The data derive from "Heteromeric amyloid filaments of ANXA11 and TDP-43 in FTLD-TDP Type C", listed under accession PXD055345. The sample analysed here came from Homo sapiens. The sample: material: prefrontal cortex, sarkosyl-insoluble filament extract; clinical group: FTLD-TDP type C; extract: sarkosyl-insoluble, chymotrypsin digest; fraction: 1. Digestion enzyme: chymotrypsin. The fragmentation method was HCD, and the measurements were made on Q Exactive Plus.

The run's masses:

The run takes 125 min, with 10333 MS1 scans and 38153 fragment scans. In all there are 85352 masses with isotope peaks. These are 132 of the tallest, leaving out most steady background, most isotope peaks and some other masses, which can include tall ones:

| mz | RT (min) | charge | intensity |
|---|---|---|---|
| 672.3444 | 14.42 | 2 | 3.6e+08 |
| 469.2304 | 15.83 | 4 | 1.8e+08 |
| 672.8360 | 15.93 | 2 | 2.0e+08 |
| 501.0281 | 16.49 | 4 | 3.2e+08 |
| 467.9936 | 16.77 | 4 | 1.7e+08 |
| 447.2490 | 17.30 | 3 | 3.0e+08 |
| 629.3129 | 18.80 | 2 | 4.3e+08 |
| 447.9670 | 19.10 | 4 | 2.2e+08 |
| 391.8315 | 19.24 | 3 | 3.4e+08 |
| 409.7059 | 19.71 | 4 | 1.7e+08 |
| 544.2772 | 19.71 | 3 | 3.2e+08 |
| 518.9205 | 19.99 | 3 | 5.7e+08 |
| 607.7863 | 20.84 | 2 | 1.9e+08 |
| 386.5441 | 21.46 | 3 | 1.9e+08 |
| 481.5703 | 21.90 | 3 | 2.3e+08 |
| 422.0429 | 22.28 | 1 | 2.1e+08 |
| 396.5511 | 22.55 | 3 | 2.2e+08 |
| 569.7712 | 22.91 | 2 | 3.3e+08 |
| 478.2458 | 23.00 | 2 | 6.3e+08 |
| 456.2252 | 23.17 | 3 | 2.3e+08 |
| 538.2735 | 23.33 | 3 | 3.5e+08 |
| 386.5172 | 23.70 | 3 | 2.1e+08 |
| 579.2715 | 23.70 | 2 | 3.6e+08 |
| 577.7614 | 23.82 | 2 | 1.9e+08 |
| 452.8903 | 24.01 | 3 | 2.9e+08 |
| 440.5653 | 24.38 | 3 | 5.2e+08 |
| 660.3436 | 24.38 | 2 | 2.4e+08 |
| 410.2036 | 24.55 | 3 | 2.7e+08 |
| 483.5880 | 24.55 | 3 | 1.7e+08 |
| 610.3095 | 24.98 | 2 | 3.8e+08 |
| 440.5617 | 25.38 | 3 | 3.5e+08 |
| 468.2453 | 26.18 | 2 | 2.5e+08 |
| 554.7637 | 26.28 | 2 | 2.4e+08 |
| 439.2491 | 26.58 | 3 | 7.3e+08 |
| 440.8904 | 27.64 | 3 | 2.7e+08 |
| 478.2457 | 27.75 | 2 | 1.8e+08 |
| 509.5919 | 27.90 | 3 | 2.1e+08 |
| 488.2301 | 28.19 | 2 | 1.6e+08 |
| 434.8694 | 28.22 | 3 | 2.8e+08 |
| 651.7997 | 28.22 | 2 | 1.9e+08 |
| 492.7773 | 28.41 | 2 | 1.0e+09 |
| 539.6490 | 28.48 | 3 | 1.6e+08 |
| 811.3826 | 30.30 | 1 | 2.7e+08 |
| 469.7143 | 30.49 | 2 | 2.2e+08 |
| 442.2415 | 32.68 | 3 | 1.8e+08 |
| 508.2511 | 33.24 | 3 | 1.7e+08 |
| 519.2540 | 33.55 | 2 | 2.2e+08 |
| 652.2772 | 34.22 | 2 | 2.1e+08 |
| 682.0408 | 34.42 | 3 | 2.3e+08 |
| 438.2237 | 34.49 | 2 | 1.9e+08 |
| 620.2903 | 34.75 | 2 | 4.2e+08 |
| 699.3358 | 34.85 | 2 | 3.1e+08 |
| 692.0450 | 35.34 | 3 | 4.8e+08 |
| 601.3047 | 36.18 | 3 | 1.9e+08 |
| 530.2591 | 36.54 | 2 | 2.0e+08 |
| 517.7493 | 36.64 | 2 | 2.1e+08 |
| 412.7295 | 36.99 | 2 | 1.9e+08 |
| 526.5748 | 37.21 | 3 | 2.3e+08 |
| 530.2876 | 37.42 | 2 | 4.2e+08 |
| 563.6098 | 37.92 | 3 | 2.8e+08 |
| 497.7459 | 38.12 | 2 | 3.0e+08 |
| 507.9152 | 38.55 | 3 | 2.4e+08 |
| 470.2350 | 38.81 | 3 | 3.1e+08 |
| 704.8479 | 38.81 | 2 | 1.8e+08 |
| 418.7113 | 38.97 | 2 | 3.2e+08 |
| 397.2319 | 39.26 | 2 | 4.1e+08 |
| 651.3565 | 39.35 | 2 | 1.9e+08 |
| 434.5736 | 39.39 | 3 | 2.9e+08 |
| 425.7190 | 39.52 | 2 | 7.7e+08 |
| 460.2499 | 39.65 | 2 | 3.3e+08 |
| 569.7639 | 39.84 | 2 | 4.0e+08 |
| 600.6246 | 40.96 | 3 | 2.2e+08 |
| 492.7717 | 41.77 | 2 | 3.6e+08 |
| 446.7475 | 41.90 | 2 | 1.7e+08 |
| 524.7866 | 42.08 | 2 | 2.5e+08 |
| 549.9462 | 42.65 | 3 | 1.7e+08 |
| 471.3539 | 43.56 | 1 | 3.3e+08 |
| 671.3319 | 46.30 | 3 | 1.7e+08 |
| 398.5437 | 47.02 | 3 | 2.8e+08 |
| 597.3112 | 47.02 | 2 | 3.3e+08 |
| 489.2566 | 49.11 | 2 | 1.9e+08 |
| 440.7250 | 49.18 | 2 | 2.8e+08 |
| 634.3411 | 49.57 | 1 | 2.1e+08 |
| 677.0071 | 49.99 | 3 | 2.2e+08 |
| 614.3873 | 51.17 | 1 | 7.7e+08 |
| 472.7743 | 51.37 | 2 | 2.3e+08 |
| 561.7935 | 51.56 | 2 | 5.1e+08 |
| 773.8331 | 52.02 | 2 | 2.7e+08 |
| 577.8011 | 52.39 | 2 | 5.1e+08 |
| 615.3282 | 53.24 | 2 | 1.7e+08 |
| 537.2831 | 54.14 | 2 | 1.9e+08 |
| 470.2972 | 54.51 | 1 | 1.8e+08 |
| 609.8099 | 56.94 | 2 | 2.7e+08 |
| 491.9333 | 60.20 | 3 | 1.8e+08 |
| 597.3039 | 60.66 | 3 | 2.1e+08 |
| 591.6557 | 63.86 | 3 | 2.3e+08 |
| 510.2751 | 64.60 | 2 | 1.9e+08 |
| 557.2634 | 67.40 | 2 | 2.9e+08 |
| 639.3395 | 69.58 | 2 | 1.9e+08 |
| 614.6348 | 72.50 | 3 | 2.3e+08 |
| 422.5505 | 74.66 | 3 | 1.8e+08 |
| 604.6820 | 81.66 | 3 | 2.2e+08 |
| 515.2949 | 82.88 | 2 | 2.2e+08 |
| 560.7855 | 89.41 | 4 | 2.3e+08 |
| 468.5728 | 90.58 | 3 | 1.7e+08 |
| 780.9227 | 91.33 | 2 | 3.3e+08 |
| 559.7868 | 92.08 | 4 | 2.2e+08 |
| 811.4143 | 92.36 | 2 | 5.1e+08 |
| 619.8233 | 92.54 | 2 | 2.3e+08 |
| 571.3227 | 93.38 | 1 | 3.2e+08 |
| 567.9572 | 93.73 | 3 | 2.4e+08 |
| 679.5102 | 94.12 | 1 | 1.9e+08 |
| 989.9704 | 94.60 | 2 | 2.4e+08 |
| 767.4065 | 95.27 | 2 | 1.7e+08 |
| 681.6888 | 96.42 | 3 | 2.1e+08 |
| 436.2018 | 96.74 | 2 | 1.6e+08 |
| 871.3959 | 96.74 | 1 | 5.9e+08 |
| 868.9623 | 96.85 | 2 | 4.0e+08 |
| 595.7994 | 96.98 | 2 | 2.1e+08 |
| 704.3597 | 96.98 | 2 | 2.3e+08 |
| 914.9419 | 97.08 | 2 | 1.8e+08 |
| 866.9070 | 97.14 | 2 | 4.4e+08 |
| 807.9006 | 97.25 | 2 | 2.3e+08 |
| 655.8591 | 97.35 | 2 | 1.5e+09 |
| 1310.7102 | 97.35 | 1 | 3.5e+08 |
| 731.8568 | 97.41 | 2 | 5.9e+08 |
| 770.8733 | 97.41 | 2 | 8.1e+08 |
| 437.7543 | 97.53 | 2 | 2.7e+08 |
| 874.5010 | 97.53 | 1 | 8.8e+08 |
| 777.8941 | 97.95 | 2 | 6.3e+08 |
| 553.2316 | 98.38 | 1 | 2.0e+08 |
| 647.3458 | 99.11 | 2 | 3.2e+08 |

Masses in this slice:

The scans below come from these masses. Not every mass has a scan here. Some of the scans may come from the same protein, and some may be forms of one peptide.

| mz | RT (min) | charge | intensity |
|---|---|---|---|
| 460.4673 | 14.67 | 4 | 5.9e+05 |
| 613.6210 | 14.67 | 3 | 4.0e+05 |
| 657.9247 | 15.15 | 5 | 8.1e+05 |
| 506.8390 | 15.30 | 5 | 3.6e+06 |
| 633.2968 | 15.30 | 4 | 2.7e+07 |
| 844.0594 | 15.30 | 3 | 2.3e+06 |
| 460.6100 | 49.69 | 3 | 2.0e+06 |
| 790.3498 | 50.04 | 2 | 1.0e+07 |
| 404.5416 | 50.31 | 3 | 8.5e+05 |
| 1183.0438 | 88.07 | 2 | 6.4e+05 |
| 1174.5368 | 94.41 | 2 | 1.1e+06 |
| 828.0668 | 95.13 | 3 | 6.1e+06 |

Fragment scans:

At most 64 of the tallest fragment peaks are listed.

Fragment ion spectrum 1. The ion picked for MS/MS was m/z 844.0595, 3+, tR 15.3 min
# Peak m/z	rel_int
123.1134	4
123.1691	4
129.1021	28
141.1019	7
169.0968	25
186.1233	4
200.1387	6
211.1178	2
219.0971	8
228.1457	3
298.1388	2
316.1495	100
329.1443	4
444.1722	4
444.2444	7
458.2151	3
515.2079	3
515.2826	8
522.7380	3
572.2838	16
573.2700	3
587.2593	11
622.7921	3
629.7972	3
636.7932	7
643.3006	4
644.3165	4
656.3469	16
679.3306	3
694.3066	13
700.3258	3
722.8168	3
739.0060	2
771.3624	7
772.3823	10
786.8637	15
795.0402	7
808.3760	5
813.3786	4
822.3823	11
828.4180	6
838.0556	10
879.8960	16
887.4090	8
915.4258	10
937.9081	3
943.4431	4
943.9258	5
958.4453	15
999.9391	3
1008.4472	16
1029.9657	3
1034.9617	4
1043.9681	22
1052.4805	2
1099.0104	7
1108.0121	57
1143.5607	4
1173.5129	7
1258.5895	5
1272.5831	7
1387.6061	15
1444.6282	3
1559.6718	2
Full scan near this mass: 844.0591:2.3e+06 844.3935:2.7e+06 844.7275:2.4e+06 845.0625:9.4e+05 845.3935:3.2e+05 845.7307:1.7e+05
Peptide candidates:
#1 ARKGAGDGSDEEVDGKADGAEAKPAE - near certain
Protein: Myosin-9 (MYH9, P35579)
Fragment annotation: internal-PA-28 at 141.1019, internal-PA at 169.0968, internal-KG at 186.1233, internal-KA at 200.1387, b2-17 at 211.1178, y2 at 219.0971, b2 at 228.1457, y3-18 at 298.1388, y3 at 316.1495, internal-GAEA at 329.1443, y4 at 444.2444, b10^2+ at 458.2151, y5 at 515.2826, b11^2+ at 522.7380, y12^2+ at 572.2838, b12^2+ at 587.2593, y13^2+ at 629.7972, b13^2+ at 636.7932, b7 at 656.3469, y14^2+ at 679.3306, b14^2+ at 694.3066, b15^2+ at 722.8168, y8 at 772.3823, b16^2+ at 786.8637, y16^2+ at 808.3760, b17-18^2+ at 813.3786, b17^2+ at 822.3823, parent-18^3+ at 838.0556, b18^2+ at 879.8960, y9 at 887.4090, b10 at 915.4258, y19^2+ at 937.9081, b20^2+ at 943.9258, y10 at 958.4453, b21-17^2+ at 999.9391, b21^2+ at 1008.4472, b22-18^2+ at 1034.9617, b22^2+ at 1043.9681, b23-18^2+ at 1099.0104, b23^2+ at 1108.0121, y12 at 1143.5607, b12 at 1173.5129, y13 at 1258.5895, b13 at 1272.5831, b14 at 1387.6061, b15 at 1444.6282

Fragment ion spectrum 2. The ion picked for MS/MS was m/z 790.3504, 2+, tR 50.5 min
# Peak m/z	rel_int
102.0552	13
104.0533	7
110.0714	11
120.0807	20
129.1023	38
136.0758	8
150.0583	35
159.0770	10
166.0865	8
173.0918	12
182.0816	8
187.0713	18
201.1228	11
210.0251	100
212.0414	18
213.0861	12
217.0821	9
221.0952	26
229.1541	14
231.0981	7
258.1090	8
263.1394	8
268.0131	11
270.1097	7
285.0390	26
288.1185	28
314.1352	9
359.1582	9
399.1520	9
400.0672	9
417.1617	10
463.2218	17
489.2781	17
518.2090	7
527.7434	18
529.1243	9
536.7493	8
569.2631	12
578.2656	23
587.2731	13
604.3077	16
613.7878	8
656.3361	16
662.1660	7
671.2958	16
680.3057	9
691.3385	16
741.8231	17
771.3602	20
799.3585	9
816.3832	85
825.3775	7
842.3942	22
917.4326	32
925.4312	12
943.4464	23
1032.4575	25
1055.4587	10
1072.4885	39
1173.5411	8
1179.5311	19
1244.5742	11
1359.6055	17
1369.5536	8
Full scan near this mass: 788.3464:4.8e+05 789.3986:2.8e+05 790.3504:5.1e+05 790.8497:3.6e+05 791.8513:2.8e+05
Peptide candidates:
#1 QRELEDATETADAM - near certain
Protein: Myosin-9 (MYH9, P35579)
Fragment annotation: imm(E) at 102.0552, imm(M) at 104.0533, y1 at 150.0583, y2 at 221.0952, internal-ADA at 258.1090, internal-DAT-18 at 270.1097, internal-DAT at 288.1185, internal-TADA at 359.1582, internal-EDAT at 417.1617, b8-18^2+ at 463.2218, b9-18^2+ at 527.7434, b9^2+ at 536.7493, b10-18^2+ at 578.2656, b10^2+ at 587.2731, b11-18^2+ at 613.7878, b5 at 656.3361, b12-18^2+ at 671.2958, b12^2+ at 680.3057, b6 at 771.3602, b7-17 at 825.3775, b7 at 842.3942, b8-18 at 925.4312, b8 at 943.4464, b9-17 at 1055.4587, b9 at 1072.4885, b10 at 1173.5411, b11 at 1244.5742, b12 at 1359.6055

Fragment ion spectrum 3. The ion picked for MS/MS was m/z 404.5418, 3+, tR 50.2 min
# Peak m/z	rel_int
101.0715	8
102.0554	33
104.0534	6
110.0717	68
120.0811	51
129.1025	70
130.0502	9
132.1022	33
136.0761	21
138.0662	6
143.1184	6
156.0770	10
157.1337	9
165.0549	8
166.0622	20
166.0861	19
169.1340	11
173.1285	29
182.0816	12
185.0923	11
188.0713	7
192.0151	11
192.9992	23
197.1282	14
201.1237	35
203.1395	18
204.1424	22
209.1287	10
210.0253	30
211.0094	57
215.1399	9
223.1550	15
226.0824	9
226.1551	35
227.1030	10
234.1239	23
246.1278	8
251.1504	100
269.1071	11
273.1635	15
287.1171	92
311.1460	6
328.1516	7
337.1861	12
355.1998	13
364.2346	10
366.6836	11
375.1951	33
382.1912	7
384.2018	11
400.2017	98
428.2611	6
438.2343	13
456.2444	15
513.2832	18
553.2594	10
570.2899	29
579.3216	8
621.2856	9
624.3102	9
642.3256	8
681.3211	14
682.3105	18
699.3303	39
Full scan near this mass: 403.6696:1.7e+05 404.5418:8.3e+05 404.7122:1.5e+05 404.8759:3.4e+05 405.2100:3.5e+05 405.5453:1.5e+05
Peptide candidates:
#1 KPETNEILHM - near certain
Protein: Trimeric intracellular cation channel type A (TMEM38A, Q9H6F2)
Fragment annotation: imm(E) at 102.0554, imm(M) at 104.0534, imm(H) at 110.0717, b2-17 at 209.1287, b2 at 226.1551, y2-18 at 269.1071, y2 at 287.1171, internal-PET at 328.1516, b3-18 at 337.1861, b3 at 355.1998, internal-ILH at 364.2346, y3-18 at 382.1912, y3 at 400.2017, b4-18 at 438.2343, b4 at 456.2444, y4 at 513.2832, b5-17 at 553.2594, b5 at 570.2899, y5-18 at 624.3102, y5 at 642.3256, b6-18 at 681.3211, b6-17 at 682.3105, b6 at 699.3303

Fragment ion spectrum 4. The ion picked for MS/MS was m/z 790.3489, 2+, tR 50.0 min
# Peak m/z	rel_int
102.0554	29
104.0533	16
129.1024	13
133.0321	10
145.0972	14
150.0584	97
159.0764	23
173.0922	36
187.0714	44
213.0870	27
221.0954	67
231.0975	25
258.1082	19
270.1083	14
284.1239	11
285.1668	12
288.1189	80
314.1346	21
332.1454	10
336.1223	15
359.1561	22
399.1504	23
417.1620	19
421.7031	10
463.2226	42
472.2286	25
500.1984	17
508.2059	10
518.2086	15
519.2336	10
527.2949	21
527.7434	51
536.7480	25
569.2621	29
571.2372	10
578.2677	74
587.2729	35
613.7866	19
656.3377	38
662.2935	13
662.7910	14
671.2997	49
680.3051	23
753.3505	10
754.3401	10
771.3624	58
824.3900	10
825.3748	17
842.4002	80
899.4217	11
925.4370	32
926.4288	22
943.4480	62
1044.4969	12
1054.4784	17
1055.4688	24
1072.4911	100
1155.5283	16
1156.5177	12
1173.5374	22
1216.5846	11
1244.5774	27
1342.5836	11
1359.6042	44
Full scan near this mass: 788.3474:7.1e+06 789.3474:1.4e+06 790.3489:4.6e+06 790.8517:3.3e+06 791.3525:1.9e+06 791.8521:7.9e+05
The same precursor as scan 2. Shared peaks include scan 2's b9^2+, b10, b10^2+, b11, b12, b12^2+, y1 and y2.
Peptide candidates:
#1 QRELEDATETADAM - near certain
Protein: Myosin-9 (MYH9, P35579)
Fragment annotation: imm(E) at 102.0554, imm(M) at 104.0533, internal-AT-28 at 145.0972, y1 at 150.0584, internal-DA-28 at 159.0764, internal-AT at 173.0922, internal-DA at 187.0714, internal-TE-18 at 213.0870, y2 at 221.0954, internal-TE at 231.0975, internal-ADA at 258.1082, internal-DAT-18 at 270.1083, b2 at 285.1668, internal-DAT at 288.1189, internal-TET-18 at 314.1346, internal-TET at 332.1454, y3 at 336.1223, internal-TADA at 359.1561, internal-EDAT at 417.1620, b7^2+ at 421.7031, b8-18^2+ at 463.2226, b8^2+ at 472.2286, y5 at 508.2059, b4 at 527.2949, b9-18^2+ at 527.7434, b9^2+ at 536.7480, b10-18^2+ at 578.2677, b10^2+ at 587.2729, b11-18^2+ at 613.7866, b5 at 656.3377, b12-18^2+ at 671.2997, b12^2+ at 680.3051, b6-18 at 753.3505, b6-17 at 754.3401, b6 at 771.3624, b7-18 at 824.3900, b7-17 at 825.3748, b7 at 842.4002, b8-18 at 925.4370, b8-17 at 926.4288, b8 at 943.4480, a9 at 1044.4969, b9-18 at 1054.4784, b9-17 at 1055.4688, b9 at 1072.4911, b10-18 at 1155.5283, b10-17 at 1156.5177, b10 at 1173.5374, a11 at 1216.5846, b11 at 1244.5774, b12-17 at 1342.5836, b12 at 1359.6042

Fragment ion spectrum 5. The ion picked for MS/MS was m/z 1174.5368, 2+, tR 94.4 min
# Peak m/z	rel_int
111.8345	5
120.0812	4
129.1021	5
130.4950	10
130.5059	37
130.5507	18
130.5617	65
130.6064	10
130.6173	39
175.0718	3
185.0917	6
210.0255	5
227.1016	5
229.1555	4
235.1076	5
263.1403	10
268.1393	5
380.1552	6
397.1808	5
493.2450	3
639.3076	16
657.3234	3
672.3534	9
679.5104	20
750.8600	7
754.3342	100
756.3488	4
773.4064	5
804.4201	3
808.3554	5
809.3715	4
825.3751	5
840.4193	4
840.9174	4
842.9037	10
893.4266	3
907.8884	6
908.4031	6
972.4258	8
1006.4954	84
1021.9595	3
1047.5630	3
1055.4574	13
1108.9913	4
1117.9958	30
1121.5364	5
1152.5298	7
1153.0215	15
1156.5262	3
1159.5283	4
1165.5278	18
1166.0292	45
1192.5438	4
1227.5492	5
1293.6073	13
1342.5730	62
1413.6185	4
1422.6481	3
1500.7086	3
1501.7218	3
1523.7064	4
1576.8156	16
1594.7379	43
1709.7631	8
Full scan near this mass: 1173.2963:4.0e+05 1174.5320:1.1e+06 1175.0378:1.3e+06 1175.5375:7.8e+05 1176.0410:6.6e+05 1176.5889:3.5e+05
Peptide candidates:
#1 [Gln->pyro-Glu]-QRELEDATETADAMNREVSSL - near certain
Protein: Myosin-9 (MYH9, P35579)
Fragment annotation: internal-SS at 175.0718, b2 at 268.1393, b3-17 at 380.1552, b3 at 397.1808, b4-17 at 493.2450, b5 at 639.3076, b6 at 754.3342, y7 at 804.4201, b7-17 at 808.3554, b7 at 825.3751, b16^2+ at 907.8884, b8-18 at 908.4031, b17^2+ at 972.4258, y9 at 1006.4954, b18^2+ at 1021.9595, b9 at 1055.4574, b20^2+ at 1108.9913, y10 at 1121.5364, b10 at 1156.5262, parent-18^2+ at 1165.5278, parent-17^2+ at 1166.0292, y11 at 1192.5438, b11 at 1227.5492, y12 at 1293.6073, b12 at 1342.5730, b13 at 1413.6185, y13 at 1422.6481, y14 at 1523.7064, y15 at 1594.7379, y16 at 1709.7631

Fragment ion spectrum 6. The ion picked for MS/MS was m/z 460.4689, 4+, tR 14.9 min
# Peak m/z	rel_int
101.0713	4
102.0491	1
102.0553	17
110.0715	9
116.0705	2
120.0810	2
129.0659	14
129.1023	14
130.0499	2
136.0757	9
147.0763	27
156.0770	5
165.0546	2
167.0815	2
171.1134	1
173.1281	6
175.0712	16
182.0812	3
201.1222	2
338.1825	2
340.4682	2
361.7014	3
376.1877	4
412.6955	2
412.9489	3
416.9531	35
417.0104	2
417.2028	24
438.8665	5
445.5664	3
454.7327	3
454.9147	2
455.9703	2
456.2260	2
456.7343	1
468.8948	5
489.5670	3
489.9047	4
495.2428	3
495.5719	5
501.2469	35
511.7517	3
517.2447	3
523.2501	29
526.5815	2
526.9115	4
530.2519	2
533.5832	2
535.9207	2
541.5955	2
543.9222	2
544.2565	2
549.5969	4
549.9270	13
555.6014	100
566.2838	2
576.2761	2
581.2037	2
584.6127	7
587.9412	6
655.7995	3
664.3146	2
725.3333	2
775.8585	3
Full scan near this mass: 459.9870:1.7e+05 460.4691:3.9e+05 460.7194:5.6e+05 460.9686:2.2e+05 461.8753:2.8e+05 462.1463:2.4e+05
Peptide candidates:
#1 SSPTRC[Carbamidomethyl]QNGERVERY - near certain
Protein: Cytoplasmic polyadenylation element-binding protein 3 (CPEB3, Q8NE35)
Fragment annotation: imm(Q) at 101.0713, imm(E) at 102.0553, imm(Y) at 136.0757, a2 at 147.0763, b2 at 175.0712, y1 at 182.0812, y2 at 338.1825, y5^2+ at 361.7014, y13^4+ at 416.9531, y13^4+ iso1 at 417.2028, y7^2+ at 454.7327, parent-18^4+ at 455.9703, y11^3+ at 489.5670, y11^3+ iso1 at 489.9047, y8^2+ at 511.7517, y12^3+ at 523.2501, y13^3+ at 555.6014, y14^3+ at 584.6127, y10^2+ at 655.7995, y11-17^2+ at 725.3333, y12-17^2+ at 775.8585

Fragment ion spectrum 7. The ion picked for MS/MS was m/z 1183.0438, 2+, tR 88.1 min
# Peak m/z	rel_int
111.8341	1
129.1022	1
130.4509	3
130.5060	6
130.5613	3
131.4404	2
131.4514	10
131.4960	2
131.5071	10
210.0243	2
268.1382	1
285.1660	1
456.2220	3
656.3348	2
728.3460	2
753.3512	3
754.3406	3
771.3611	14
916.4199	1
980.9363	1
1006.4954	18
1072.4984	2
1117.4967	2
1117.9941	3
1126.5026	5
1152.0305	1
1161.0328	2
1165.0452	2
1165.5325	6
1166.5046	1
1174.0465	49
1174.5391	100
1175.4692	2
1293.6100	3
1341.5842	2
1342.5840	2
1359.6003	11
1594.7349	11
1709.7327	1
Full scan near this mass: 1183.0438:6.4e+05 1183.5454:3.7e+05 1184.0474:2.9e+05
Compared with scan 5, this peptide measures about 17.01 Da heavier. The peaks in common include scan 5's y9, y12 and y15. Shifted by that mass, divided by the ion's charge: scan 5's b5 to 656.3348, b6 to 771.3611, b12 to 1359.6003, b17^2+ to 980.9363, b20^2+ to 1117.4967.
Peptide candidates:
#1 QRELEDATETADAMNREVSSL - very likely
Protein: Myosin-9 (MYH9, P35579)
Fragment annotation: b2-17 at 268.1382, b2 at 285.1660, b5 at 656.3348, b6-18 at 753.3512, b6-17 at 754.3406, b6 at 771.3611, b16^2+ at 916.4199, b17^2+ at 980.9363, y9 at 1006.4954, b9 at 1072.4984, b20^2+ at 1117.4967, b20^2+ iso1 at 1117.9941, parent-18^2+ at 1174.0465, parent-17^2+ at 1174.5391, y12 at 1293.6100, b12-18 at 1341.5842, b12-17 at 1342.5840, b12 at 1359.6003, y15 at 1594.7349

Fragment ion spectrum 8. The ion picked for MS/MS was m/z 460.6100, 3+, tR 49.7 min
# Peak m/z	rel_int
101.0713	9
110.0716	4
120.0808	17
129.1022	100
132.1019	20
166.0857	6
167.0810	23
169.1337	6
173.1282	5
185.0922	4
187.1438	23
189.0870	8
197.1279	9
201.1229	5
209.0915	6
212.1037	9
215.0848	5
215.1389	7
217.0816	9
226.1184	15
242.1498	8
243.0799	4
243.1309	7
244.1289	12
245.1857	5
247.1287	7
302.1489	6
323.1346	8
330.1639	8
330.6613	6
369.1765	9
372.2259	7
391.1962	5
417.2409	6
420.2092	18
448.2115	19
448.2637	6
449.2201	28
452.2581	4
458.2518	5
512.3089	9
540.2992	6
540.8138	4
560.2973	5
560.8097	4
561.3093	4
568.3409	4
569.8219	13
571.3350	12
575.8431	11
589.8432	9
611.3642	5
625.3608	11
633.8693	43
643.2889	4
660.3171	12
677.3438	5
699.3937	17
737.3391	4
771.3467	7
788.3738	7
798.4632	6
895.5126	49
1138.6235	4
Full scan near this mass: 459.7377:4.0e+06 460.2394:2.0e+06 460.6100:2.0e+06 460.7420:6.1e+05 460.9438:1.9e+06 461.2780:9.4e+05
Peptide candidates:
#1 IKDKPVQIRPW - near certain
Protein: Cytoplasmic polyadenylation element-binding protein 3 (CPEB3, Q8NE35) (or a close relative)
Fragment annotation: imm(Q) at 101.0713, y2 at 302.1489, internal-KDK at 372.2259, y7^2+ at 448.2637, y3 at 458.2518, y8^2+ at 512.3089, y9-17^2+ at 561.3093, y9^2+ at 569.8219, y4 at 571.3350, y10-17^2+ at 625.3608, y10^2+ at 633.8693, y5 at 699.3937, y6 at 798.4632, y7 at 895.5126

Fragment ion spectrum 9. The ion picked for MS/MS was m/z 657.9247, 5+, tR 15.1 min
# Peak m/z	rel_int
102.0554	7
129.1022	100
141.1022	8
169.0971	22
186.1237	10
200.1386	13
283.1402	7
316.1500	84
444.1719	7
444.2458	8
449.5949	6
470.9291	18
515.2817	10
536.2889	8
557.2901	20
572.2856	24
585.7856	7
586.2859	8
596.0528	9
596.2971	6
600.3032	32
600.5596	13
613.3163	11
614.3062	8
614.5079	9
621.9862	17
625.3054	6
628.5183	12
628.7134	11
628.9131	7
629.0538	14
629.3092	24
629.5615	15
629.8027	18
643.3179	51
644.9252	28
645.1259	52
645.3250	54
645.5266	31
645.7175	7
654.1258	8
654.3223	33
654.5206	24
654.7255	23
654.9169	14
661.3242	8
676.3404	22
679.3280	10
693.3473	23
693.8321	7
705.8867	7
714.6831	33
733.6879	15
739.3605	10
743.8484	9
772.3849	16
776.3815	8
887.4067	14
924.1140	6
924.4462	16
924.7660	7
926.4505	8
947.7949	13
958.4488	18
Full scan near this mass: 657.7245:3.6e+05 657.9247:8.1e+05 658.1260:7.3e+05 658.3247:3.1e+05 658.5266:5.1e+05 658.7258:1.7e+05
Peptide candidates:
#1 VVPRRM[Oxidation]ARKGAGDGSDEEVDGKADGAEAKPAE with an M+1 precursor - very likely
Protein: Myosin-9 (MYH9, P35579)
Fragment annotation: imm(E) at 102.0554, internal-PA-28 at 141.1022, internal-PA at 169.0971, internal-KG at 186.1237, internal-KA at 200.1386, y3 at 316.1500, y4 at 444.2458, b13^3+ at 470.9291, y5 at 515.2817, b16^3+ at 557.2901, y12^2+ at 572.2856, b17^3+ at 600.3032, y13^2+ at 629.8027, b18^3+ at 643.3179, parent-64^5+ at 644.9252, parent-64^5+ iso1 at 645.1259, parent-64^5+ iso2 at 645.3250, parent-64^5+ iso3 at 645.5266, parent-18^5+ at 654.1258, parent-17^5+ at 654.3223, parent-17^5+ iso1 at 654.5206, parent-17^5+ iso2 at 654.7255, b19^3+ at 676.3404, y14^2+ at 679.3280, b13^2+ at 705.8867, b20^3+ at 714.6831, b21^3+ at 733.6879, y15^2+ at 743.8484, y8 at 772.3849, b22^3+ at 776.3815, y9 at 887.4067, b27^3+ at 924.1140, b27^3+ iso1 at 924.4462, b28^3+ at 947.7949, y10 at 958.4488

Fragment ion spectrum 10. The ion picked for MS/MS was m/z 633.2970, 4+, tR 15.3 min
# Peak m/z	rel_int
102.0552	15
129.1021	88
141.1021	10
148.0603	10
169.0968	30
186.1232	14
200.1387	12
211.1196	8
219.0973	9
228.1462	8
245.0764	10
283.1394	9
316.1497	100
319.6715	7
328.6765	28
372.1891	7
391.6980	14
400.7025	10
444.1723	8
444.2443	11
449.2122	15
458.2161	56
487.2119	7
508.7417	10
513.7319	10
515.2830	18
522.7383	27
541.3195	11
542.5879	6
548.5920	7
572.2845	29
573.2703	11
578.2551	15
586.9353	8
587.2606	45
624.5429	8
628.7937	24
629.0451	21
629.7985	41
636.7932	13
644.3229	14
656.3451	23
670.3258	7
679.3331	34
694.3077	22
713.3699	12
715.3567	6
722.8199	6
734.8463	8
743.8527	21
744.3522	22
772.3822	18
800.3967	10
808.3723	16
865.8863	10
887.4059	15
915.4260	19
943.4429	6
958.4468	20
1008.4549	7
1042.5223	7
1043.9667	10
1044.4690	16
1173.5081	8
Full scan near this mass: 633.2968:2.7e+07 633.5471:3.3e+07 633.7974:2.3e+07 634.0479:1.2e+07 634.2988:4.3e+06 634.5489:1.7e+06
The same neutral mass as scan 1, at another charge and at about the same time. The peaks in common include scan 1's y5, y8, y9, y10, y12^2+, y13^2+, y14^2+ and y16^2+.
Peptide candidates:
#1 ARKGAGDGSDEEVDGKADGAEAKPAE - near certain
Protein: Myosin-9 (MYH9, P35579)
Fragment annotation: imm(E) at 102.0552, internal-PA-28 at 141.1021, y1 at 148.0603, internal-PA at 169.0968, internal-KG at 186.1232, internal-KA at 200.1387, b2-17 at 211.1196, y2 at 219.0973, b2 at 228.1462, internal-DE at 245.0764, y3 at 316.1497, b7-18^2+ at 319.6715, b7^2+ at 328.6765, internal-DGKA at 372.1891, b9-18^2+ at 391.6980, b9^2+ at 400.7025, y4 at 444.2443, b10-18^2+ at 449.2122, b10^2+ at 458.2161, b11-18^2+ at 513.7319, y5 at 515.2830, b11^2+ at 522.7383, b6 at 541.3195, b17^3+ at 548.5920, y12^2+ at 572.2845, b12-18^2+ at 578.2551, b18^3+ at 586.9353, b12^2+ at 587.2606, parent-18^4+ at 628.7937, parent-17^4+ at 629.0451, y13^2+ at 629.7985, b13^2+ at 636.7932, y6 at 644.3229, b7 at 656.3451, y14-18^2+ at 670.3258, y14^2+ at 679.3331, b14^2+ at 694.3077, b8 at 713.3699, y7 at 715.3567, b15^2+ at 722.8199, y15-18^2+ at 734.8463, y15^2+ at 743.8527, y15^2+ iso1 at 744.3522, y8 at 772.3822, b9 at 800.3967, y16^2+ at 808.3723, y17^2+ at 865.8863, y9 at 887.4059, b10 at 915.4260, y10 at 958.4468, b21^2+ at 1008.4549, b22^2+ at 1043.9667, b11 at 1044.4690, b12 at 1173.5081

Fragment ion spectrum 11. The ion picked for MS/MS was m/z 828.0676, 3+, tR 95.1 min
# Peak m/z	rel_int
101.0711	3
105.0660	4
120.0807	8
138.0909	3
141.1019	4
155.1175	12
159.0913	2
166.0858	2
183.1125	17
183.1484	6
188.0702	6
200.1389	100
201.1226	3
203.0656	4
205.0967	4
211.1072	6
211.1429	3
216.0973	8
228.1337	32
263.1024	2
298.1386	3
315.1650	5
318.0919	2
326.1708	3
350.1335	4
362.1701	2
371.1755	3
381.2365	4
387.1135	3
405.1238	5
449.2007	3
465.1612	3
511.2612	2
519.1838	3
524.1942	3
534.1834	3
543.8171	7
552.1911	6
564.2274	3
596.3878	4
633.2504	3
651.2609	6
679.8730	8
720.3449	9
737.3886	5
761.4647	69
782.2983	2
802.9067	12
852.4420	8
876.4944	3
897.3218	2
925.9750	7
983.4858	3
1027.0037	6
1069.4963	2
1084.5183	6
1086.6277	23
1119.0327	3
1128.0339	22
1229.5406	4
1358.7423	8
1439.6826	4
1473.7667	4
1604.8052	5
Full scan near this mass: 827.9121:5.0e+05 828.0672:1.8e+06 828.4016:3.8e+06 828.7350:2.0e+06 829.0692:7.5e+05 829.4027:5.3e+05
Peptide candidates:
#1 NLSDSDFVMDGSQPLDPRKTIF - near certain
Protein: Cytoplasmic polyadenylation element-binding protein 3 (CPEB3, Q8NE35) (or a close relative)
Fragment annotation: imm(Q) at 101.0711, imm(F) at 120.0807, y1 at 166.0858, internal-LS-18 at 183.1125, internal-PL-28 at 183.1484, a2 at 200.1389, internal-LS at 201.1226, internal-SD at 203.0656, b2-17 at 211.1072, internal-PL at 211.1429, internal-SQ at 216.0973, b2 at 228.1337, internal-DF at 263.1024, b3-17 at 298.1386, b3 at 315.1650, internal-DSD at 318.0919, internal-PLD at 326.1708, internal-SDF at 350.1335, internal-DFV at 362.1701, y6^2+ at 381.2365, internal-SDSD at 405.1238, internal-SDFV at 449.2007, internal-DSDF at 465.1612, y9^2+ at 543.8171, internal-PRKTI at 596.3878, y12^2+ at 679.8730, y13^2+ at 737.3886, y6 at 761.4647, y14^2+ at 802.9067, y15^2+ at 852.4420, y7 at 876.4944, y16^2+ at 925.9750, y17^2+ at 983.4858, y18^2+ at 1027.0037, y19^2+ at 1084.5183, y9 at 1086.6277, y20-18^2+ at 1119.0327, y20^2+ at 1128.0339, y12 at 1358.7423, y13 at 1473.7667, y14 at 1604.8052

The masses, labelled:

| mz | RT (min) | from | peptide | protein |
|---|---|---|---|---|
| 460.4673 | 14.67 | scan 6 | SSPTRC[Carbamidomethyl]QNGERVERY | CPEB3 |
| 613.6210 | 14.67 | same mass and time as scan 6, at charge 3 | SSPTRC[Carbamidomethyl]QNGERVERY | CPEB3 |
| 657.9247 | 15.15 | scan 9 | VVPRRM[Oxidation]ARKGAGDGSDEEVDGKADGAEAKPAE with an M+1 precursor | MYH9 |
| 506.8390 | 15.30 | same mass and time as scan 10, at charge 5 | ARKGAGDGSDEEVDGKADGAEAKPAE | MYH9 |
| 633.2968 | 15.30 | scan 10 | ARKGAGDGSDEEVDGKADGAEAKPAE | MYH9 |
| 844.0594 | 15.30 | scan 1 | ARKGAGDGSDEEVDGKADGAEAKPAE | MYH9 |
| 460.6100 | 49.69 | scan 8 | IKDKPVQIRPW | CPEB3 (or a close relative) |
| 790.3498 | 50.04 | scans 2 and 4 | QRELEDATETADAM | MYH9 |
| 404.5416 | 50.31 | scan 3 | KPETNEILHM | TMEM38A |
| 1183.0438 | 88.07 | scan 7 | QRELEDATETADAMNREVSSL | MYH9 |
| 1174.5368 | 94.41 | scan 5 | [Gln->pyro-Glu]-QRELEDATETADAMNREVSSL | MYH9 |
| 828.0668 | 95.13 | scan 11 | NLSDSDFVMDGSQPLDPRKTIF | CPEB3 (or a close relative) |

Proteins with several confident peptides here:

- Scans 1, 2, 4, 5, 7, 9 and 10: 4 peptides of Myosin-9 (MYH9, P35579). These scans cover residues 1897-1917 and 1929-1960 of its 1960 residues.
- Scans 6, 8 and 11: 3 peptides of Cytoplasmic polyadenylation element-binding protein 3 (CPEB3, Q8NE35). These scans cover residues 425-439 and 520-552 of its 698 residues. 2 of the peptides could also come from a close relative.